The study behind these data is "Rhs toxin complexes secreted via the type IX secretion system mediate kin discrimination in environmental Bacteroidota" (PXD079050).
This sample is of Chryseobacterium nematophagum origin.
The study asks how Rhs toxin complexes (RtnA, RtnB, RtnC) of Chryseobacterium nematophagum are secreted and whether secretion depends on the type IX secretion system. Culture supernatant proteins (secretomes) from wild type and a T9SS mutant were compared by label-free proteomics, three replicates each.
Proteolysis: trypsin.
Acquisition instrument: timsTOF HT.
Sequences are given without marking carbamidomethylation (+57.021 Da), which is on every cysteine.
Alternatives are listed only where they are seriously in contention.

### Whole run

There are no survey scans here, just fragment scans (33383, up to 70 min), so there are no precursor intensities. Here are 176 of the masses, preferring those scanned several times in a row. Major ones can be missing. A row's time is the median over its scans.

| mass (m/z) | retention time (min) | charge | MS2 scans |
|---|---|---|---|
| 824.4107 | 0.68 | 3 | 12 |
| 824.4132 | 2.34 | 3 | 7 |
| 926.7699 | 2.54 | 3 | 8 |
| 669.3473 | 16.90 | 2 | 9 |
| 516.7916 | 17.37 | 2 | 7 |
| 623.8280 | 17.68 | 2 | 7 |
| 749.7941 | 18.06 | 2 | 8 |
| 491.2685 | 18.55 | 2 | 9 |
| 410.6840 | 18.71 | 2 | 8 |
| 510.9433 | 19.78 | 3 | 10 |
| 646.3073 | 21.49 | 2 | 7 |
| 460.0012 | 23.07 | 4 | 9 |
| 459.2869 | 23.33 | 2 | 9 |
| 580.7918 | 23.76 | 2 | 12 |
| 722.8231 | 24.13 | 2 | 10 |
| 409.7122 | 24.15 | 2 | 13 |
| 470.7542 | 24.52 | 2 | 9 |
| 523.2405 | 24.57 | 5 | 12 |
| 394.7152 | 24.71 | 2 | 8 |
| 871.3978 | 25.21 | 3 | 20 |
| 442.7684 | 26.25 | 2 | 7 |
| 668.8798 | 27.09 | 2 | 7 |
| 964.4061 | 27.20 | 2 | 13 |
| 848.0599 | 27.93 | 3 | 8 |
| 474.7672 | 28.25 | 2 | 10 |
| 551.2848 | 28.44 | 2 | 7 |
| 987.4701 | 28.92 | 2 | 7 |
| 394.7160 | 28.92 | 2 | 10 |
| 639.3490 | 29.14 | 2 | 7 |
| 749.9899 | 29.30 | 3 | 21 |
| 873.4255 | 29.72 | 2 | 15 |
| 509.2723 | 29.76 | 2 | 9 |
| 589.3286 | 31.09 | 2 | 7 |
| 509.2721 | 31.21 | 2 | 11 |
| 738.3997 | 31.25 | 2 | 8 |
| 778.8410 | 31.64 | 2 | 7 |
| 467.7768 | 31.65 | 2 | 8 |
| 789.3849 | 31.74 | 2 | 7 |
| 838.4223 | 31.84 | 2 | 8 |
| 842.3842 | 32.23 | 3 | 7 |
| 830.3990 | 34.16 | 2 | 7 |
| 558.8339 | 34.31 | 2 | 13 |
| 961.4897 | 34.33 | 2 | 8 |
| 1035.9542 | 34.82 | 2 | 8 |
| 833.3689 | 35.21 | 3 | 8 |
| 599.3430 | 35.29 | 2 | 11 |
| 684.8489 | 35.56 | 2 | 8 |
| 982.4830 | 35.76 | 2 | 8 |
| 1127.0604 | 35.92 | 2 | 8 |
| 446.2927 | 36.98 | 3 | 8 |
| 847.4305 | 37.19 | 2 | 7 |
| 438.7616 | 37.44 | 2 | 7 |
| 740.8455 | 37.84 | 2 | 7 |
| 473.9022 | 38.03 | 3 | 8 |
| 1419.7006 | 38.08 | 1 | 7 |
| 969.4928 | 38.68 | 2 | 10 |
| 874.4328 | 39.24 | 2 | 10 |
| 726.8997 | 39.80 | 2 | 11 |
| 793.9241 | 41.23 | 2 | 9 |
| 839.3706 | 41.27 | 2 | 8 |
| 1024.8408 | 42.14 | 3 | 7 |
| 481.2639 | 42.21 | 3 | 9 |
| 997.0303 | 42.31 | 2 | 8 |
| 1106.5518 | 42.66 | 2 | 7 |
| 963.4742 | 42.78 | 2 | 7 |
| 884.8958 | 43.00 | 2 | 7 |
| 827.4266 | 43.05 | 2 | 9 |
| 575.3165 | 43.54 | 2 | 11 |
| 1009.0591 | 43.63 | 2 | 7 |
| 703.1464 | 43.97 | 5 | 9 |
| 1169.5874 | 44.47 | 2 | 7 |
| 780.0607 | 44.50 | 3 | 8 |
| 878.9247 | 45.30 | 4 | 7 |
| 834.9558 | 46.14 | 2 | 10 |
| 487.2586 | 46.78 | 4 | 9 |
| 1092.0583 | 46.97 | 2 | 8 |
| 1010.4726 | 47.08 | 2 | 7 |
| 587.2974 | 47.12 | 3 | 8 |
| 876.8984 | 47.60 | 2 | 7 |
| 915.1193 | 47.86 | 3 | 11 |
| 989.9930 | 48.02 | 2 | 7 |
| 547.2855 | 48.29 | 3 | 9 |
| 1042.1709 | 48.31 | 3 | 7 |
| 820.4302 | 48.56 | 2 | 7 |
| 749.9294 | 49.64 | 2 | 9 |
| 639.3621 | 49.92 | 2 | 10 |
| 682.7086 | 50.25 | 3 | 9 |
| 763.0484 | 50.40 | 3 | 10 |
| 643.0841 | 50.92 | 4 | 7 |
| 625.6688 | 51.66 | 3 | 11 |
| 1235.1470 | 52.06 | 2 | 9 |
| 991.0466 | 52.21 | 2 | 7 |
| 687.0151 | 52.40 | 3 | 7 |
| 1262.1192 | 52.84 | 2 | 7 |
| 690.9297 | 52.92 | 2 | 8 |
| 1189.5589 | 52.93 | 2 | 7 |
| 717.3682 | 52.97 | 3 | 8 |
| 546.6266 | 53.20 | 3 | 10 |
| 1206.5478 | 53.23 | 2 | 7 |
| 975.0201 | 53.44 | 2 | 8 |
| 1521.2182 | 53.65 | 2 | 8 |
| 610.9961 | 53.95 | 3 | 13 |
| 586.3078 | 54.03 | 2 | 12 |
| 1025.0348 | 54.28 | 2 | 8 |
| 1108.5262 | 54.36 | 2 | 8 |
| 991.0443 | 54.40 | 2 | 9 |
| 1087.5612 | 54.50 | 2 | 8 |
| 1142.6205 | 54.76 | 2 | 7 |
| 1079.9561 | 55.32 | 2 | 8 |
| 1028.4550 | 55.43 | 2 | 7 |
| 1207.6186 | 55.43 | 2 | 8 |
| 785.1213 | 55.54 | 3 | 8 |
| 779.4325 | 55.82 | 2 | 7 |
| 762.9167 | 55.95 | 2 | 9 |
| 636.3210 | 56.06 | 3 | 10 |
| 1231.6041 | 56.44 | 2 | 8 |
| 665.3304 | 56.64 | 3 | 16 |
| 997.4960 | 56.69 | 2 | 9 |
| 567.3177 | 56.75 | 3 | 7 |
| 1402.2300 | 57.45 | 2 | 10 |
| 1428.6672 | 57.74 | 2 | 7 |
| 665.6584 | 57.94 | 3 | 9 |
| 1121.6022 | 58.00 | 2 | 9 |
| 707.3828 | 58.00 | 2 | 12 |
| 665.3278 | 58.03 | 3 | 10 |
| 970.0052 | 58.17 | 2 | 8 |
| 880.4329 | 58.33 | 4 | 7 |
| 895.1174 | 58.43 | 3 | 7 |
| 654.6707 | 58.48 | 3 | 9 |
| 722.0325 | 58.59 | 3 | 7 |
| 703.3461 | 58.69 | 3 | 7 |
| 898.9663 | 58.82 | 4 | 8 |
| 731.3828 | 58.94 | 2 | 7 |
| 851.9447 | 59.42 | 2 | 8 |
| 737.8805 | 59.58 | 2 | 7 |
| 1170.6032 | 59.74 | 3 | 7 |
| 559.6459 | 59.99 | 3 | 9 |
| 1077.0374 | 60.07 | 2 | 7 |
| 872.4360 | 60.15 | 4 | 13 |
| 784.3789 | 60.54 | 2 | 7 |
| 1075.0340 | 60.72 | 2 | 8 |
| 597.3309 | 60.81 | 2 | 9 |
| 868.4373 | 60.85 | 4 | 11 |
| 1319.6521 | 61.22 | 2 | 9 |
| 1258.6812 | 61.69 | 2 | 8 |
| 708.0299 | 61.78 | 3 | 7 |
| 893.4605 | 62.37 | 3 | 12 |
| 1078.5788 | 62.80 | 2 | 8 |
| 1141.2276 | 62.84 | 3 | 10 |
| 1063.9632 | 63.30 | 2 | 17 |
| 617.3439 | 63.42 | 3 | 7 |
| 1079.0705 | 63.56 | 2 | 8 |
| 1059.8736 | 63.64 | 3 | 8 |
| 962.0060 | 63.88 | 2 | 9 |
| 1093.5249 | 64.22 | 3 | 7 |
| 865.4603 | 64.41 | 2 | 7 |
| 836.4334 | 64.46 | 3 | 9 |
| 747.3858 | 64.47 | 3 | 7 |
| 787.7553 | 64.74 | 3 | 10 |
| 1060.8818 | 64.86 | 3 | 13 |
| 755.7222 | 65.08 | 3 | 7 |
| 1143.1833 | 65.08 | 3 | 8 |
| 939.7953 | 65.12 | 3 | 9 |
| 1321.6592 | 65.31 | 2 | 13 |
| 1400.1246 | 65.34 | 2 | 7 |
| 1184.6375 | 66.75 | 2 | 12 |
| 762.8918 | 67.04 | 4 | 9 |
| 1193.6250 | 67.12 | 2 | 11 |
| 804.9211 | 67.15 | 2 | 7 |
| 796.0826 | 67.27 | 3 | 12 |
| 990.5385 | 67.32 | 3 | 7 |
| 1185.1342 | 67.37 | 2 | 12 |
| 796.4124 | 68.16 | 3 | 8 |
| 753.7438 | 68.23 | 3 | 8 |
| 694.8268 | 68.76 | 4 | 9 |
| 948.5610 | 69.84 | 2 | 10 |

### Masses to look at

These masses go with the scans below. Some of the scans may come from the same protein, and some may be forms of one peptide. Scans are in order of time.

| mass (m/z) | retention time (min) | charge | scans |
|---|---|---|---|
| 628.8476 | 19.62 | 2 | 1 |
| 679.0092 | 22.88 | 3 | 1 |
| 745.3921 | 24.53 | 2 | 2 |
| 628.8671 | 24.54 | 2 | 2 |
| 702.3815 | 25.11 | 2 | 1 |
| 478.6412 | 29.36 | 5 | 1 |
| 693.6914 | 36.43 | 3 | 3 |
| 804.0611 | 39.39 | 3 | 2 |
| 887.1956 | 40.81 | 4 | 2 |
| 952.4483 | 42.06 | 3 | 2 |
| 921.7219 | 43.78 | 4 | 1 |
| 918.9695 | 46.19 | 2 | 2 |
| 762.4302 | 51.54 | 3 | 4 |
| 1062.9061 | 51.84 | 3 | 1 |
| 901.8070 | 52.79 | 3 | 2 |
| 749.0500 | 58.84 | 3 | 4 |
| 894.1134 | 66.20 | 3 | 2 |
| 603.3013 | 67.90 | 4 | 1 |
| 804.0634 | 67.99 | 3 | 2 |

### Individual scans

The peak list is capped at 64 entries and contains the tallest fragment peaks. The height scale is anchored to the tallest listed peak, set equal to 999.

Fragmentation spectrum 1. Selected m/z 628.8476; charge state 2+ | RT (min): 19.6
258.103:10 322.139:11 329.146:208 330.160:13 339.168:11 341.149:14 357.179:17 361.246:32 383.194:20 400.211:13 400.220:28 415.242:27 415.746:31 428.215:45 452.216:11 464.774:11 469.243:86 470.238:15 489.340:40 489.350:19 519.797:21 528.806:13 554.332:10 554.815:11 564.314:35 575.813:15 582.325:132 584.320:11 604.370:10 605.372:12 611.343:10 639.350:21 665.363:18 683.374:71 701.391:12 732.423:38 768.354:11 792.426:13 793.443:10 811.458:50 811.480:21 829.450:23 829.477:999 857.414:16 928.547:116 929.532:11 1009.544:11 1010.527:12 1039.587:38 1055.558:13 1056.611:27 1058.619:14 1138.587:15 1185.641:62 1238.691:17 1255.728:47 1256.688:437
Putative IDs:
  AEQVPQDKITK: confident, 99%
Fragment annotation: 329.146 (b3), 339.168 (int EQV-H2O), 357.179 (int EQV), 361.246 (y3), 400.220 (a4), 415.242 (y7(2+)), 428.215 (b4), 464.774 (y8(2+)), 469.243 (int PQDK), 489.340 (y4), 519.797 (y9-H2O(2+)), 528.806 (y9(2+)), 582.325 (int PQDKI), 584.320 (y10-H2O(2+)), 604.370 (y5), 683.374 (int PQDKIT), 732.423 (y6), 768.354 (b7), 811.458 (y7-H2O), 829.477 (y7), 928.547 (y8), 1009.544 (b9), 1039.587 (y9-NH3), 1056.611 (y9), 1185.641 (y10), 1256.688 (precursor)

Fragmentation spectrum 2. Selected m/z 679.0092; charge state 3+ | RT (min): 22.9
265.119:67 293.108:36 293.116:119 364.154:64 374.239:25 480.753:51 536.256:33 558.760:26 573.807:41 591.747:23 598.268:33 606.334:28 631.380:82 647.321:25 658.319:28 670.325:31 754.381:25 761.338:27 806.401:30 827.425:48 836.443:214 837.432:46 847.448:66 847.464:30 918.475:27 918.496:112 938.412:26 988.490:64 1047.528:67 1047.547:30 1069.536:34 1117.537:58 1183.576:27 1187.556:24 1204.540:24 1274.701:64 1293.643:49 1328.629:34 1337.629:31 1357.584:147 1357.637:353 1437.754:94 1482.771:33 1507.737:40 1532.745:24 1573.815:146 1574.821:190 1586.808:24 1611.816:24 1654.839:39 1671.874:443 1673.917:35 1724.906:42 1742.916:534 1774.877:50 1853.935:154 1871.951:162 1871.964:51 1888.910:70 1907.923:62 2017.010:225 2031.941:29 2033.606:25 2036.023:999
Putative IDs:
  YEAPHYKVEASEKEINK: confident, 99%
Fragment annotation: 265.119 (a2), 293.116 (b2), 364.154 (b3), 374.239 (y3), 573.807 (y10(2+)), 598.268 (b5), 631.380 (y5), 761.338 (b6), 827.425 (y14-H2O(2+)), 836.443 (y14(2+)), 847.448 (y7), 918.496 (y8), 988.490 (b8), 1047.528 (y9), 1117.537 (b9), 1274.701 (y11), 1437.754 (y12), 1532.745 (b13), 1574.821 (y13), 1654.839 (y14-NH3), 1671.874 (y14), 1724.906 (y15-H2O), 1742.916 (y15), 1774.877 (b15), 1853.935 (y16-H2O), 1871.951 (y16), 1888.910 (b16)

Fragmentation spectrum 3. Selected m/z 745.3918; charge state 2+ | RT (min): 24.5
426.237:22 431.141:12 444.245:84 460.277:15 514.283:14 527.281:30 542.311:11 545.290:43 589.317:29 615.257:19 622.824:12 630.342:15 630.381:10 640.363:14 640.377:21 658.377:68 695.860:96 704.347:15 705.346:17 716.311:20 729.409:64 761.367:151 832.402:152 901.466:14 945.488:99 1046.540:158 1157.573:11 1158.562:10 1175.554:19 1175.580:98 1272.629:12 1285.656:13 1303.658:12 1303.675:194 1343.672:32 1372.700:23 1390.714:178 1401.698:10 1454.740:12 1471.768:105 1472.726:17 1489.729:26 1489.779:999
Putative IDs:
  VSKETLAGDEELAK: confident, 99%
Fragment annotation: 426.237 (b4-H2O), 431.141 (int GDEE), 444.245 (b4), 460.277 (y4), 527.281 (b5-H2O), 545.290 (b5), 589.317 (y5), 630.381 (a6), 640.363 (b6-H2O), 658.377 (b6), 695.860 (y13(2+)), 704.347 (y6), 729.409 (b7), 761.367 (y7), 832.402 (y8), 901.466 (b9), 945.488 (y9), 1046.540 (y10), 1157.573 (y11-H2O), 1158.562 (y11-NH3), 1175.580 (y11), 1272.629 (b12), 1285.656 (y12-H2O), 1303.675 (y12), 1343.672 (b13), 1372.700 (y13-H2O), 1390.714 (y13), 1489.779 (precursor)

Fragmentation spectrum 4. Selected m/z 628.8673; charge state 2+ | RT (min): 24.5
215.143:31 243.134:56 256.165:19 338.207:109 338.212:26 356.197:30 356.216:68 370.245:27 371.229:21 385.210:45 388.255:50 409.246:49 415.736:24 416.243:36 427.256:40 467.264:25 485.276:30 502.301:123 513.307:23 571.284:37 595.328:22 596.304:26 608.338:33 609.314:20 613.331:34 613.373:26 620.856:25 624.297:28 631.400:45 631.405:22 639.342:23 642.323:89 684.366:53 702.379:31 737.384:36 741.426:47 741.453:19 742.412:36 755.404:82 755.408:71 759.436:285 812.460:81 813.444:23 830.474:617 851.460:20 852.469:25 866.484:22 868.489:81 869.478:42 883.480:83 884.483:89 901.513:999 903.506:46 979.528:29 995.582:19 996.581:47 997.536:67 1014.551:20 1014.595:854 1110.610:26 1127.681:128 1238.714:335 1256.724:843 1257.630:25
Putative IDs:
  EILAAEKNQLK: confident, 99%
Fragment annotation: 243.134 (b2), 256.165 (int LAA), 338.207 (b3-H2O), 356.216 (b3), 370.245 (y3-H2O), 371.229 (y3-NH3), 385.210 (int LAAE), 388.255 (y3), 409.246 (b4-H2O), 415.736 (y7(2+)), 427.256 (b4), 485.276 (y4-NH3), 502.301 (y4), 613.373 (y5-NH3), 741.426 (y6-H2O), 742.412 (y6-NH3), 759.436 (y6), 812.460 (y7-H2O), 813.444 (y7-NH3), 830.474 (y7), 851.460 (b8-H2O), 869.478 (b8), 884.483 (y8-NH3), 901.513 (y8), 979.528 (b9-H2O), 996.581 (y9-H2O), 997.536 (b9), 1014.595 (y9), 1110.610 (b10), 1127.681 (y10), 1256.724 (precursor)

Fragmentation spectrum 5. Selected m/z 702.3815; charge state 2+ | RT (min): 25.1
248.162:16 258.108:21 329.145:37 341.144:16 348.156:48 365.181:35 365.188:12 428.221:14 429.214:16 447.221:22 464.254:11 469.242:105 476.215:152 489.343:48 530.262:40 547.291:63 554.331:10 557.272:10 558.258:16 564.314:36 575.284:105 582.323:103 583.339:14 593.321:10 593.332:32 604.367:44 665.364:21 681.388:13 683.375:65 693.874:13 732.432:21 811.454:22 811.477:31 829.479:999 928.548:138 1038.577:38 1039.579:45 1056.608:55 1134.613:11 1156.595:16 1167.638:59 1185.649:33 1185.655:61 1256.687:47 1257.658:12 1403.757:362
Against scan 1, this peptide measures about 147.07 Da heavier. The peaks in common include scan 1's y4, y5, y6, y7, y8, y9 and y10. Shifted by that mass: scan 1's b3 to 476.215 (b4 here), b4 to 575.284 (b5 here), b9 to 1156.595 (b10 here).
Putative IDs:
  FAEQVPQDKITK: confident, 99%
Fragment annotation: 248.162 (y2), 258.108 (int EQ), 329.145 (int AEQ), 341.144 (int PQD), 348.156 (b3), 469.242 (int PQDK), 476.215 (b4), 489.343 (y4), 547.291 (a5), 557.272 (b5-H2O), 558.258 (b5-NH3), 575.284 (b5), 582.323 (int PQDKI), 593.332 (y10(2+)), 604.367 (y5), 683.375 (int PQDKIT), 693.874 (precursor-NH3(2+)), 732.432 (y6), 811.477 (y7-H2O), 829.479 (y7), 928.548 (y8), 1039.579 (y9-NH3), 1056.608 (y9), 1156.595 (b10), 1167.638 (y10-H2O), 1185.649 (y10), 1256.687 (y11), 1257.658 (b11), 1403.757 (precursor)

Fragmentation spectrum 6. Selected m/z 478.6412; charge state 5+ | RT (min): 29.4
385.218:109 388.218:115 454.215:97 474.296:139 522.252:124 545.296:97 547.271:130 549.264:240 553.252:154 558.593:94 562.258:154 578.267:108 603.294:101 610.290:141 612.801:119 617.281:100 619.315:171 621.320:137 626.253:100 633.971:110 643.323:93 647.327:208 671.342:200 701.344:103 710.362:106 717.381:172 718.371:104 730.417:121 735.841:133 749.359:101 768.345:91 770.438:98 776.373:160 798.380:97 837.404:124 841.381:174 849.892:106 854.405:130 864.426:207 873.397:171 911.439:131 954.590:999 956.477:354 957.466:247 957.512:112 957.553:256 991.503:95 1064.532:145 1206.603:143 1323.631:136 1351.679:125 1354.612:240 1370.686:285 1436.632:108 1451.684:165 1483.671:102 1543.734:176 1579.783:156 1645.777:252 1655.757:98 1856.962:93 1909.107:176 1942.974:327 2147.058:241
Putative IDs:
  ELGFSKEEVEHLHHNEVEVK: probable, 90%
Fragment annotation: 474.296 (y4), 619.315 (y15(3+)), 621.320 (y10(2+)), 717.381 (y6), 864.426 (y14(2+)), 991.503 (y8), 1370.686 (y11), 1942.974 (y16), 2147.058 (y18)

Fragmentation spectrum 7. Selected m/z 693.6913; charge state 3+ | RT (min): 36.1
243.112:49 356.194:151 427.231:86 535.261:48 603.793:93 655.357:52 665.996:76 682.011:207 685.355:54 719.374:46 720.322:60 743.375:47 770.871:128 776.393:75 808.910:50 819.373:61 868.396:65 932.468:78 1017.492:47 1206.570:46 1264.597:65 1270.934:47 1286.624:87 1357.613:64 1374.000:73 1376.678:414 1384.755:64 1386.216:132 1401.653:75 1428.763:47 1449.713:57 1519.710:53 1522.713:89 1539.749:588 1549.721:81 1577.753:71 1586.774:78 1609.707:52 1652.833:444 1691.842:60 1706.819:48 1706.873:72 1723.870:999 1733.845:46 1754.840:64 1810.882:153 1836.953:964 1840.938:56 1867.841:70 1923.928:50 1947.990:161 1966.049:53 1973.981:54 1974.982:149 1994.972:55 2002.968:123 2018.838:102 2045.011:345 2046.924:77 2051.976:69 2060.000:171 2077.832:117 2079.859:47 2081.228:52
Putative IDs:
  NQLAIYGIHHLGDEEIQ[+0.9840]K: probable, 90%
Fragment annotation: 243.112 (b2), 356.194 (b3), 427.231 (b4), 535.261 (y9(2+)), 603.793 (y10(2+)), 743.375 (b7-NH3), 819.373 (y7), 932.468 (y8), 1206.570 (y10), 1376.678 (y12), 1522.713 (y13-NH3), 1539.749 (y13), 1652.833 (y14), 1723.870 (y15), 1836.953 (y16), 1947.990 (y17-NH3)

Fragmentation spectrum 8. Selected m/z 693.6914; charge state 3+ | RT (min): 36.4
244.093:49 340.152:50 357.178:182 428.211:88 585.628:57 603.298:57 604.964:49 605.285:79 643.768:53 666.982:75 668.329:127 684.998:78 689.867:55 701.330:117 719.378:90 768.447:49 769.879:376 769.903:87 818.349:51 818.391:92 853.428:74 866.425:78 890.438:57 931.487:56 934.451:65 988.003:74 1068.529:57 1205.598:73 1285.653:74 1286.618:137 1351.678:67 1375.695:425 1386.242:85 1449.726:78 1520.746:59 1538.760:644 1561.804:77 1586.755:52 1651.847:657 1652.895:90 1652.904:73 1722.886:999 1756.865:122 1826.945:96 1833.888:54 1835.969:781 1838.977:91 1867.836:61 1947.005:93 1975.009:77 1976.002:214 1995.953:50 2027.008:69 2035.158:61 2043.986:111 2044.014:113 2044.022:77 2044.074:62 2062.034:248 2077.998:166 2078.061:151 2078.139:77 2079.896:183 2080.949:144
Putative IDs:
  NQ[+0.9840]LAIYGIHHLGDEEIQK: probable, 85%
  N[+0.9840]QLAIYGIHHLGDEEIQK: unlikely, 10%
Too few site-determining ions to place the modification firmly.
Fragment annotation, taking the likeliest candidate: 244.093 (b2), 340.152 (b3-NH3), 357.178 (b3), 428.211 (b4), 603.298 (y10(2+)), 769.879 (y13(2+)), 818.391 (y7), 853.428 (y15-NH3(2+)), 931.487 (y8), 1068.529 (y9), 1205.598 (y10), 1375.695 (y12), 1520.746 (y13-H2O), 1538.760 (y13), 1651.847 (y14), 1722.886 (y15), 1835.969 (y16), 1947.005 (y17-H2O)

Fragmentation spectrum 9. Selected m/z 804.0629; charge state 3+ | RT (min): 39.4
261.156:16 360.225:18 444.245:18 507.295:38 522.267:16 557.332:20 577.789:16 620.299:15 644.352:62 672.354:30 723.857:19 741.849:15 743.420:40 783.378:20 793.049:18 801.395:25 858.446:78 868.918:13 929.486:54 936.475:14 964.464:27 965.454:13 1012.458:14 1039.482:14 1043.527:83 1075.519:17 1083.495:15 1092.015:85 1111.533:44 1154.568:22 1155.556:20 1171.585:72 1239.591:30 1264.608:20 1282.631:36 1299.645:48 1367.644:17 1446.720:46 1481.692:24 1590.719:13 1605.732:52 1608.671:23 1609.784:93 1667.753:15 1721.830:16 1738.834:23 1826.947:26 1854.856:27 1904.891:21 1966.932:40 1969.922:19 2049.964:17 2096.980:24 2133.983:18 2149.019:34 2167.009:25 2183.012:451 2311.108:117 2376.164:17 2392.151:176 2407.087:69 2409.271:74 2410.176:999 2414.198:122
Putative IDs:
  VKSELDEYFQQNADVHFVNK: confident, 99%
Fragment annotation: 261.156 (y2), 360.225 (y3), 444.245 (b4), 507.295 (y4), 522.267 (y9(2+)), 557.332 (b5), 577.789 (y10-NH3(2+)), 620.299 (b10(2+)), 644.352 (y5), 672.354 (b6), 723.857 (y12(2+)), 743.420 (y6), 801.395 (b7), 858.446 (y7), 929.486 (y8), 936.475 (a8), 964.464 (b8), 1039.482 (y17-H2O(2+)), 1043.527 (y9), 1075.519 (b18(2+)), 1083.495 (y18-NH3(2+)), 1092.015 (y18(2+)), 1111.533 (b9), 1154.568 (y10-NH3), 1171.585 (y10), 1239.591 (b10), 1282.631 (y11-NH3), 1299.645 (y11), 1367.644 (b11), 1446.720 (y12), 1481.692 (b12), 1609.784 (y13), 1667.753 (b14), 1738.834 (y14), 1966.932 (y16), 2183.012 (y18), 2311.108 (y19), 2410.176 (precursor)

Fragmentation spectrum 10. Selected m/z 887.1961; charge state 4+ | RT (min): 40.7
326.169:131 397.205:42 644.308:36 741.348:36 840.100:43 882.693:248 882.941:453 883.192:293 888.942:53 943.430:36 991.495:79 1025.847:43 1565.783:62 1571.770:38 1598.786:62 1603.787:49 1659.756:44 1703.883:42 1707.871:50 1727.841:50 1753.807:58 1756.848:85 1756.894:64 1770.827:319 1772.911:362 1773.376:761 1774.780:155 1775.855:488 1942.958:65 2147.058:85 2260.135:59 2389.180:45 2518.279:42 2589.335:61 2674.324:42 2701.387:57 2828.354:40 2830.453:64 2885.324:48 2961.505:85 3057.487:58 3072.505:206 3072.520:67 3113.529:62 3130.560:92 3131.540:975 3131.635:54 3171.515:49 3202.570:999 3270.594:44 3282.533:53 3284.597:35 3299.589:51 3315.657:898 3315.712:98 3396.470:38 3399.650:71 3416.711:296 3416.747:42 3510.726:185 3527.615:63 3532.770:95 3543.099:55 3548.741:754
Relative to scan 6, the neutral mass is about 1156.59 Da heavier. The peaks in common include scan 6's y8, y16 and y18.
Putative IDs:
  ETLAGDEELAKELGFSKEEVEHLHHNEVEVK: confident, 99%
Fragment annotation: 326.169 (b3-H2O), 397.205 (b4-H2O), 882.693 (precursor-H2O(4+)), 882.941 (precursor-NH3(4+)), 883.192 (precursor-NH3(4+)+i), 991.495 (y8), 1598.786 (y13), 1603.787 (b15), 1727.841 (y14), 1773.376 (precursor(2+)), 1942.958 (y16), 2147.058 (y18), 2260.135 (y19), 2389.180 (y20), 2674.324 (b24-H2O), 2701.387 (y23), 2830.453 (y24), 3057.487 (y26-NH3), 3072.505 (b27), 3113.529 (y27-H2O), 3131.540 (y27), 3171.515 (b28), 3202.570 (y28), 3282.533 (b29-H2O), 3315.657 (y29), 3399.650 (b30), 3416.711 (y30)

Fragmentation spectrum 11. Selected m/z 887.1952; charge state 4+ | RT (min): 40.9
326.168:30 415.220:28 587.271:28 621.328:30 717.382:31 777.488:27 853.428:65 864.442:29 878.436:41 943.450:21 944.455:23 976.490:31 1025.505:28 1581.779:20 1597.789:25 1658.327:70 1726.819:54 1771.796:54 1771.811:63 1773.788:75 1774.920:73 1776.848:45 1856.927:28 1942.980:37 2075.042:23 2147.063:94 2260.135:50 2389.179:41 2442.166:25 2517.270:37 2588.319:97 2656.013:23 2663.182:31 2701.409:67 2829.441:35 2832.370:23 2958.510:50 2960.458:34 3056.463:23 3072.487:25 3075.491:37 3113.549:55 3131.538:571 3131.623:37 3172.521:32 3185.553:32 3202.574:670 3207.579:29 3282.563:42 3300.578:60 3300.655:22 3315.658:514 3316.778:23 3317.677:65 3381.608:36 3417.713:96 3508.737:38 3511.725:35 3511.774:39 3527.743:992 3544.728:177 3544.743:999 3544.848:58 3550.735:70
The same precursor as scan 10 and at about the same time. The peaks in common include scan 10's y16, y18, y19, y20, y23, y27, y28 and y29.
Putative IDs:
  ETLAGDEELAKELGFSKEEVEHLHHNEVEVK: confident, 99%
Fragment annotation: 326.168 (b3-H2O), 415.220 (b4), 587.271 (b6), 621.328 (y10(2+)), 717.382 (y6), 1025.505 (y26(3+)), 1581.779 (y13-NH3), 1658.327 (y29(2+)), 1942.980 (y16), 2147.063 (y18), 2260.135 (y19), 2389.179 (y20), 2442.166 (b22), 2517.270 (y21), 2588.319 (y22), 2701.409 (y23), 3056.463 (y26-H2O), 3072.487 (b27), 3113.549 (y27-H2O), 3131.538 (y27), 3185.553 (y28-NH3), 3202.574 (y28), 3282.563 (b29-H2O), 3300.578 (b29), 3315.658 (y29), 3381.608 (b30-H2O)

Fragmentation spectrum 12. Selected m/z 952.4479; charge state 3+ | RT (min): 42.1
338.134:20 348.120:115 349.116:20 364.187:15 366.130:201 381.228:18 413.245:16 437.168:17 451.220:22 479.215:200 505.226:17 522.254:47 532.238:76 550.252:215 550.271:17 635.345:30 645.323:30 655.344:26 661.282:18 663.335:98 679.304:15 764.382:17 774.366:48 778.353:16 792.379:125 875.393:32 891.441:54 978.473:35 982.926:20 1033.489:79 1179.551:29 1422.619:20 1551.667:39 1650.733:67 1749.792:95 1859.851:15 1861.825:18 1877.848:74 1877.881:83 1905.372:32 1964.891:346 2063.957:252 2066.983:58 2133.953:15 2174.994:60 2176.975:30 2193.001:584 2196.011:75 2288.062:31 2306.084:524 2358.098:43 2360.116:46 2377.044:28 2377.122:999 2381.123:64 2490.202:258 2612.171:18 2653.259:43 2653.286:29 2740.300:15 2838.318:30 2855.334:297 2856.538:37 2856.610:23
Putative IDs:
  DSYIALEVSQVVEEDAEGEHHHHPK: confident, 99%
Fragment annotation: 338.134 (a3), 348.120 (b3-H2O), 364.187 (int SYI), 366.130 (b3), 381.228 (y3), 451.220 (a4), 479.215 (b4), 522.254 (a5), 532.238 (b5-H2O), 550.252 (b5), 635.345 (a6), 645.323 (b6-H2O), 655.344 (y5), 663.335 (b6), 764.382 (a7), 774.366 (b7-H2O), 792.379 (b7), 891.441 (b8), 978.473 (b9), 1422.619 (y12), 1551.667 (y13), 1650.733 (y14), 1749.792 (y15), 1859.851 (b17-H2O), 1877.848 (y16), 1877.881 (b17), 1964.891 (y17), 2174.994 (y19-H2O), 2193.001 (y19), 2288.062 (y20-H2O), 2306.084 (y20), 2360.116 (y21-NH3), 2377.122 (y21), 2490.202 (y22), 2612.171 (b23), 2653.259 (y23), 2740.300 (y24), 2855.334 (precursor)

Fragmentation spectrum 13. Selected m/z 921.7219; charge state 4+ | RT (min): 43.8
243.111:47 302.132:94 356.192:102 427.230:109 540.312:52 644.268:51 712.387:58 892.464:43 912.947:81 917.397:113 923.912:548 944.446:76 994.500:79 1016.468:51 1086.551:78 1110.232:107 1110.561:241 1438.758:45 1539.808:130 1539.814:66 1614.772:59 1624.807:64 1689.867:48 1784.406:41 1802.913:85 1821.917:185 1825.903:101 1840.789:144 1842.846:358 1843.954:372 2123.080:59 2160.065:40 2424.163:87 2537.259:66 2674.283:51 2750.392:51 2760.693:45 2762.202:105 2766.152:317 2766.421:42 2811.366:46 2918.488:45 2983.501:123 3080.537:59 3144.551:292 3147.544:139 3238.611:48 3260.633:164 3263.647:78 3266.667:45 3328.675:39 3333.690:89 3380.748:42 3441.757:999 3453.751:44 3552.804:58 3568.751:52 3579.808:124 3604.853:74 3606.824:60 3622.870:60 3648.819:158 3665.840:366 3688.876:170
Against scan 7, the neutral mass is about 1604.81 Da heavier. The peaks in common include that scan's b2, b3 and b4. Shifted by that mass: that scan's y7 to 2424.163 (y20 here), y8 to 2537.259 (y21 here), y10 to 2811.366 (y23 here), y13 to 3144.551 (y26 here), y15 to 3328.675 (y28 here).
Putative IDs:
  NQLAIYGIHHLGDEEIQKYAVEM[+15.9949]LKDQEQVR: probable, 90%
Fragment annotation: 243.111 (b2), 356.192 (b3), 427.230 (b4), 540.312 (b5), 994.500 (y25(3+)), 1086.551 (y27(3+)), 1110.232 (y28(3+)), 1110.561 (y28(3+)+i), 1624.807 (y13), 2123.080 (y17), 2424.163 (y20), 2537.259 (y21), 2674.283 (y22), 2811.366 (y23), 3080.537 (y26-CH4SO), 3144.551 (y26), 3328.675 (y28), 3441.757 (y29), 3552.804 (y30-NH3)

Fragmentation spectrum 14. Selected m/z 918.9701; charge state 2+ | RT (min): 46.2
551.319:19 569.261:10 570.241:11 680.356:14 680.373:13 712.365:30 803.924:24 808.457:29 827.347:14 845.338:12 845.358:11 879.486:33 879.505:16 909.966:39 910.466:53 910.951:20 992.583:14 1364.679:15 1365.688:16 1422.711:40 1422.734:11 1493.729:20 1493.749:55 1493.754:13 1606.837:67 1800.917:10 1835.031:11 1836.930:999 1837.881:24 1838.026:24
Compared with scan 11, the neutral mass is about 1708.83 Da lighter. Shifted by that mass: scan 11's y19 to 551.319 (y5 here), y20 to 680.356 (y6 here), y21 to 808.457 (y7 here), y22 to 879.486 (y8 here), y23 to 992.583 (y9 here).
Putative IDs:
  ETLAGDEELAKELGFSK: confident, 99%
Fragment annotation: 551.319 (y5), 569.261 (b6-H2O), 680.356 (y6), 803.924 (y15(2+)), 808.457 (y7), 827.347 (b8-H2O), 845.358 (b8), 879.486 (y8), 909.966 (precursor-H2O(2+)), 910.466 (precursor-NH3(2+)), 992.583 (y9), 1365.688 (y12), 1422.711 (y13), 1493.749 (y14), 1606.837 (y15), 1836.930 (precursor)

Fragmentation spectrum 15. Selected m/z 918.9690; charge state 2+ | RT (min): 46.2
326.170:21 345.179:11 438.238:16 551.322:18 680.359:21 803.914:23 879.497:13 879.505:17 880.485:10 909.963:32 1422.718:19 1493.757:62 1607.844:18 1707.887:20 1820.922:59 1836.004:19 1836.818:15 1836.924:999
The same precursor as scan 14 and at about the same time. Shared peaks include scan 14's y5, y6, y8, y13, y14 and y15(2+).
Putative IDs:
  ETLAGDEELAKELGFSK: confident, 99%
Fragment annotation: 326.170 (b3-H2O), 438.238 (y4), 551.322 (y5), 680.359 (y6), 803.914 (y15(2+)), 879.497 (y8), 909.963 (precursor-H2O(2+)), 1422.718 (y13), 1493.757 (y14), 1707.887 (y16), 1836.924 (precursor)

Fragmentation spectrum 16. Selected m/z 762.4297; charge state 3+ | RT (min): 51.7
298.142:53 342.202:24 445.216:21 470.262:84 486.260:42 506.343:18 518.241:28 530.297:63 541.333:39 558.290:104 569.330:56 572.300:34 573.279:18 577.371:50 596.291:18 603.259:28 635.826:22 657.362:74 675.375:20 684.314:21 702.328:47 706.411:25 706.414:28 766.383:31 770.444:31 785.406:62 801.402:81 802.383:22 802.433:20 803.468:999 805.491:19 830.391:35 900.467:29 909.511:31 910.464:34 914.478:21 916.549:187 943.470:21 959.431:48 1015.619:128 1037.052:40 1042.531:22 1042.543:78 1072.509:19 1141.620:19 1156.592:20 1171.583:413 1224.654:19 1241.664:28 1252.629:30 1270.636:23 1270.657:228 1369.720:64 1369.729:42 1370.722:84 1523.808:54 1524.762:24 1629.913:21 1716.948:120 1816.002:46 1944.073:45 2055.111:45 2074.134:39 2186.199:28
Putative IDs:
  VLEQVSEKEEVVLPEAFLVK: confident, 99%
Fragment annotation: 298.142 (int PEA), 342.202 (b3), 470.262 (b4), 486.260 (int KEEV), 541.333 (a5), 558.290 (int PEAFL), 569.330 (b5), 577.371 (y5), 635.826 (b11(2+)), 657.362 (int PEAFLV), 706.414 (y6), 785.406 (b7), 803.468 (y7), 916.549 (y8), 1015.619 (y9), 1037.052 (y18(2+)), 1042.543 (b9), 1171.583 (b10), 1270.657 (b11), 1369.720 (b12), 1370.722 (b12+i), 1629.913 (y14), 1716.948 (y15), 1816.002 (y16), 1944.073 (y17), 2055.111 (y18-H2O), 2186.199 (y19)

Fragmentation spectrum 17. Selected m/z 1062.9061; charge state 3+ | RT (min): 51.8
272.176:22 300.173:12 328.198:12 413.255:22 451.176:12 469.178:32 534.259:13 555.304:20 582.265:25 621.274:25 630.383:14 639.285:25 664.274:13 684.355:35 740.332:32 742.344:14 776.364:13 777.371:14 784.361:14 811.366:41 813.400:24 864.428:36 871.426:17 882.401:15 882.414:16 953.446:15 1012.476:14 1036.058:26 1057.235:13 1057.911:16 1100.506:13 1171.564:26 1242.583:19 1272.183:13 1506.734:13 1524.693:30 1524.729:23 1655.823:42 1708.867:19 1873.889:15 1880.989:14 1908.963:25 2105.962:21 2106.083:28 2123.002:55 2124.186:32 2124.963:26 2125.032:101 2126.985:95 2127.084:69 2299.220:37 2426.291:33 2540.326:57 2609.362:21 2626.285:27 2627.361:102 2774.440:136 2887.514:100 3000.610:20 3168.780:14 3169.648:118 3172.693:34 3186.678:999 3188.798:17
Putative IDs:
  WLLFSNQNIQTEEQAKEILAAEKNQLK: probable, 90%
Fragment annotation: 272.176 (a2), 300.173 (b2), 413.255 (b3), 1036.058 (y18(2+)), 1057.235 (precursor-NH3(3+)), 2426.291 (y21), 2540.326 (y22), 2609.362 (y23-H2O), 2627.361 (y23), 2774.440 (y24), 2887.514 (y25), 3000.610 (y26), 3186.678 (precursor)

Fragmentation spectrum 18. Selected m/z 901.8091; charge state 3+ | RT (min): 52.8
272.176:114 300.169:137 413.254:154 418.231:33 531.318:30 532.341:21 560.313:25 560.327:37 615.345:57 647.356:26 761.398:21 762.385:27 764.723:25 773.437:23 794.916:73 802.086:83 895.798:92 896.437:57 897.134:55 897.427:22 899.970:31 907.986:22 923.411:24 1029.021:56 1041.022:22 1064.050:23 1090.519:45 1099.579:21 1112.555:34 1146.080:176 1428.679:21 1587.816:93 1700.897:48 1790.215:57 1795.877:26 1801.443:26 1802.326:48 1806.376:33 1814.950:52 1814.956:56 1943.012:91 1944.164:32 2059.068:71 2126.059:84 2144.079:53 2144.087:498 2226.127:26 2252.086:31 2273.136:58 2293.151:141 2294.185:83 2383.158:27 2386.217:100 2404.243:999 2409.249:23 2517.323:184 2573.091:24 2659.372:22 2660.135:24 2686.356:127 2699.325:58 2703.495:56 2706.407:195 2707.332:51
Against scan 17, this peptide measures about 483.29 Da lighter. Shared peaks include that scan's b2 and b3. Moved by the same mass: scan 17's y21 to 1943.012 (y17 here), y23 to 2144.079 (y19 here), y25 to 2404.243 (y21 here), y26 to 2517.323 (y22 here).
Putative IDs:
  WLLFSNQNIQTEEQAKEILAAEK: confident, 99%
Fragment annotation: 272.176 (a2), 300.169 (b2), 413.254 (b3), 418.231 (y4), 531.318 (y5), 560.327 (b4), 615.345 (y11(2+)), 647.356 (b5), 761.398 (b6), 773.437 (y7), 802.086 (y21(3+)), 895.798 (precursor-H2O(3+)), 907.986 (y16(2+)), 1029.021 (y18(2+)), 1064.050 (y19-NH3(2+)), 1146.080 (y20(2+)), 1587.816 (y14), 1700.897 (y15), 1814.950 (y16), 1943.012 (y17), 2126.059 (y19-H2O), 2144.079 (y19), 2273.136 (y20-H2O), 2386.217 (y21-H2O), 2404.243 (y21), 2517.323 (y22)

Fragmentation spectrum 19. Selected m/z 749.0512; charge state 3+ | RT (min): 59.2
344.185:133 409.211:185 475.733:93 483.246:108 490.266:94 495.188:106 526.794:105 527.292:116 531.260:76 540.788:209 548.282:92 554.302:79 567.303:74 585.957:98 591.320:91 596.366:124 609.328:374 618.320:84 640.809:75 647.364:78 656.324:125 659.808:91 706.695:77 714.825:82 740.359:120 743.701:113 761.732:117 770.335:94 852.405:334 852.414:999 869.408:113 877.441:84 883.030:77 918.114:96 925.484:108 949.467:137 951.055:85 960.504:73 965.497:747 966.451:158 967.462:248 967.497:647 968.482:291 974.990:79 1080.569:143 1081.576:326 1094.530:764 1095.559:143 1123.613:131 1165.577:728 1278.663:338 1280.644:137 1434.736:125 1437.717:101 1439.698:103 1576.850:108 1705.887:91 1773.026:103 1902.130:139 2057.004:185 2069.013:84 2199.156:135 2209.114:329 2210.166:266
Putative IDs:
  VKDFYSLNLAELDQSLFDK: confident, 99%
Fragment annotation: 409.211 (y3), 475.733 (b8-NH3(2+)), 483.246 (y8(2+)), 490.266 (b4), 540.788 (b9(2+)), 567.303 (b10-H2O(2+)), 591.320 (y5-H2O), 609.328 (y5), 740.359 (b6), 852.414 (y7), 949.467 (b8-H2O), 965.497 (y8), 967.497 (b8), 1080.569 (b9), 1094.530 (y9), 1165.577 (y10), 1278.663 (y11), 1280.644 (b11)

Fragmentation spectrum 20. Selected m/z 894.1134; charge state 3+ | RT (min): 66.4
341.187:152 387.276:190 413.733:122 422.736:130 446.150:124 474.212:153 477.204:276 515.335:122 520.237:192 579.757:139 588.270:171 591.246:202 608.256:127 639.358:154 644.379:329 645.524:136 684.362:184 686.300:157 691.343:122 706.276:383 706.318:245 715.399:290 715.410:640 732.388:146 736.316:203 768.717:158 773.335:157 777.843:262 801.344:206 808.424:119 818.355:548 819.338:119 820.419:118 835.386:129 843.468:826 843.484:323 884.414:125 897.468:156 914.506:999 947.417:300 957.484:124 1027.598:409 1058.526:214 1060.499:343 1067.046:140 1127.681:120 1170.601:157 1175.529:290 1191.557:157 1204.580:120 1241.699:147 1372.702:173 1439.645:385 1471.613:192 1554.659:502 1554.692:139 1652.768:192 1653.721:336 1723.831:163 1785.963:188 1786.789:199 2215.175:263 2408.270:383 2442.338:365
Putative IDs:
  LM[+15.9949]TDNDIQLDYTDVLAQAEQLVR: confident, 99%
Fragment annotation: 387.276 (y3), 446.150 (int TDND), 477.204 (b4), 515.335 (y4), 591.246 (b5), 644.379 (y5), 706.276 (b6), 715.410 (y6), 801.344 (b7-H2O), 843.468 (y7), 897.468 (y8-NH3), 914.506 (y8), 947.417 (b8), 1027.598 (y9), 1060.499 (b9), 1175.529 (b10), 1241.699 (y11), 1439.645 (b12), 1554.659 (b13), 1653.721 (b14)

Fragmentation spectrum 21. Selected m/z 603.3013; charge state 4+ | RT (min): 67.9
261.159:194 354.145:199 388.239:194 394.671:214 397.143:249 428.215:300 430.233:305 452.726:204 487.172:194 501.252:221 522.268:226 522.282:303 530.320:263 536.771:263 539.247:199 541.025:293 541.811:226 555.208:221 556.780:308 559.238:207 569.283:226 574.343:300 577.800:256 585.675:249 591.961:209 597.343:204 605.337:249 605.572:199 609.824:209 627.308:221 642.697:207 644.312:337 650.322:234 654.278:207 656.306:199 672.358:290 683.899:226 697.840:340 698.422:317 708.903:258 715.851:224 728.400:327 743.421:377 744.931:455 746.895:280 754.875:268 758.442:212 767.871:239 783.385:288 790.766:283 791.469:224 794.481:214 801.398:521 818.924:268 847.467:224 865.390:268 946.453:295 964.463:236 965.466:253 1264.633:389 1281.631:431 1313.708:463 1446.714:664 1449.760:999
Same neutral mass as scan 9, at another charge, but 28 min later. Shared peaks include scan 9's b6, b7, b8, y2, y6, y9(2+) and y12.
Putative IDs:
  VKSELDEYFQQNADVHFVNK: probable, 90%
Fragment annotation: 261.159 (y2), 522.268 (y9(2+)), 555.208 (int DEYF), 650.322 (y11(2+)), 672.358 (b6), 743.421 (y6), 767.871 (b13-H2O(2+)), 783.385 (b7-H2O), 801.398 (b7), 946.453 (b8-H2O), 964.463 (b8), 965.466 (b8+i), 1281.631 (y11-H2O), 1446.714 (y12)

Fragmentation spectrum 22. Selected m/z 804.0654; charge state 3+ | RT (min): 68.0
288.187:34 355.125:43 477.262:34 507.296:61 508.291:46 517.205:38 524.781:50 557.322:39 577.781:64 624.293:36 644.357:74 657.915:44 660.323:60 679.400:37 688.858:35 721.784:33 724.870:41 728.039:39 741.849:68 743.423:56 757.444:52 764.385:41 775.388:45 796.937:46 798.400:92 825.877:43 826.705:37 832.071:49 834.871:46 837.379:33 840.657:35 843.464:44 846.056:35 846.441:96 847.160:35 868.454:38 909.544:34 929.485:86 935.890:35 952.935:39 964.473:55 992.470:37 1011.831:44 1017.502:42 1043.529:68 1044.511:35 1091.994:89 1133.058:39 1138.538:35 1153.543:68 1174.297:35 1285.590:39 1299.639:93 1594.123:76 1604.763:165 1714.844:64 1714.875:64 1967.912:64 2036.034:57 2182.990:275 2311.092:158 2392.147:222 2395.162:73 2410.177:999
The same precursor as scan 9, but 29 min later. Shared peaks include scan 9's y5, y6, y8, y9, y11, y18, y18(2+) and y19.
Putative IDs:
  VKSELDEYFQQNADVHFVNK: confident, 99%
Fragment annotation: 507.296 (y4), 557.322 (b5), 577.781 (y10-NH3(2+)), 644.357 (y5), 743.423 (y6), 798.400 (precursor-NH3(3+)), 825.877 (b14-NH3(2+)), 929.485 (y8), 964.473 (b8), 1043.529 (y9), 1091.994 (y18(2+)), 1299.639 (y11), 2182.990 (y18), 2311.092 (y19), 2410.177 (precursor)

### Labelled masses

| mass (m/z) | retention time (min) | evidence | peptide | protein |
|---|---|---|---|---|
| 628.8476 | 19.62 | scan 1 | AEQVPQDKITK | Trigger factor (A0A3M7LB21) |
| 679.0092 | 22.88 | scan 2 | YEAPHYKVEASEKEINK | Trigger factor (A0A3M7LB21) |
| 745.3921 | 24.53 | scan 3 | VSKETLAGDEELAK | Trigger factor (A0A3M7LB21) |
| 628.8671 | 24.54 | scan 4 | EILAAEKNQLK | Trigger factor (A0A3M7LB21) |
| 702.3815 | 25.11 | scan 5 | FAEQVPQDKITK | Trigger factor (A0A3M7LB21) |
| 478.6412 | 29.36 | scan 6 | ELGFSKEEVEHLHHNEVEVK | Trigger factor (A0A3M7LB21) |
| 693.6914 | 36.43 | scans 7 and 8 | NQLAIYGIHHLGDEEIQ[+0.9840]K | Trigger factor (A0A3M7LB21) |
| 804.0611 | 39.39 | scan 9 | VKSELDEYFQQNADVHFVNK | Trigger factor (A0A3M7LB21) |
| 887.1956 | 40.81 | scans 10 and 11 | ETLAGDEELAKELGFSKEEVEHLHHNEVEVK | Trigger factor (A0A3M7LB21) |
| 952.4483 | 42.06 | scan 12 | DSYIALEVSQVVEEDAEGEHHHHPK | Trigger factor (A0A3M7LB21) |
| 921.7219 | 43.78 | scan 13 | NQLAIYGIHHLGDEEIQKYAVEM[+15.9949]LKDQEQVR | Trigger factor (A0A3M7LB21) |
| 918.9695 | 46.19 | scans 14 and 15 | ETLAGDEELAKELGFSK | Trigger factor (A0A3M7LB21) |
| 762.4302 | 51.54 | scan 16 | VLEQVSEKEEVVLPEAFLVK | Trigger factor (A0A3M7LB21) |
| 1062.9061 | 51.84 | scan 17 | WLLFSNQNIQTEEQAKEILAAEKNQLK | Trigger factor (A0A3M7LB21) |
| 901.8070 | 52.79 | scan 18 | WLLFSNQNIQTEEQAKEILAAEK | Trigger factor (A0A3M7LB21) |
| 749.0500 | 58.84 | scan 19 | VKDFYSLNLAELDQSLFDK | Trigger factor (A0A3M7LB21) |
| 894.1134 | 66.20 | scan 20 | LM[+15.9949]TDNDIQLDYTDVLAQAEQLVR | Trigger factor (A0A3M7LB21) |
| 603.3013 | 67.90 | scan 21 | VKSELDEYFQQNADVHFVNK | Trigger factor (A0A3M7LB21) |
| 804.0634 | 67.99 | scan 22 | VKSELDEYFQQNADVHFVNK | Trigger factor (A0A3M7LB21) |

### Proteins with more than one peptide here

- Scans 1, 2, 3, 4, 5, 6, 7, 8, 9, 10, 11, 12, 13, 14, 15, 16, 17, 18, 19, 20, 21 and 22: 17 peptides of Trigger factor (D1631_06480, A0A3M7LB21). These scans cover residues 124-140, 149-185, 211-263, 280-346 and 354-407 of its 444 residues.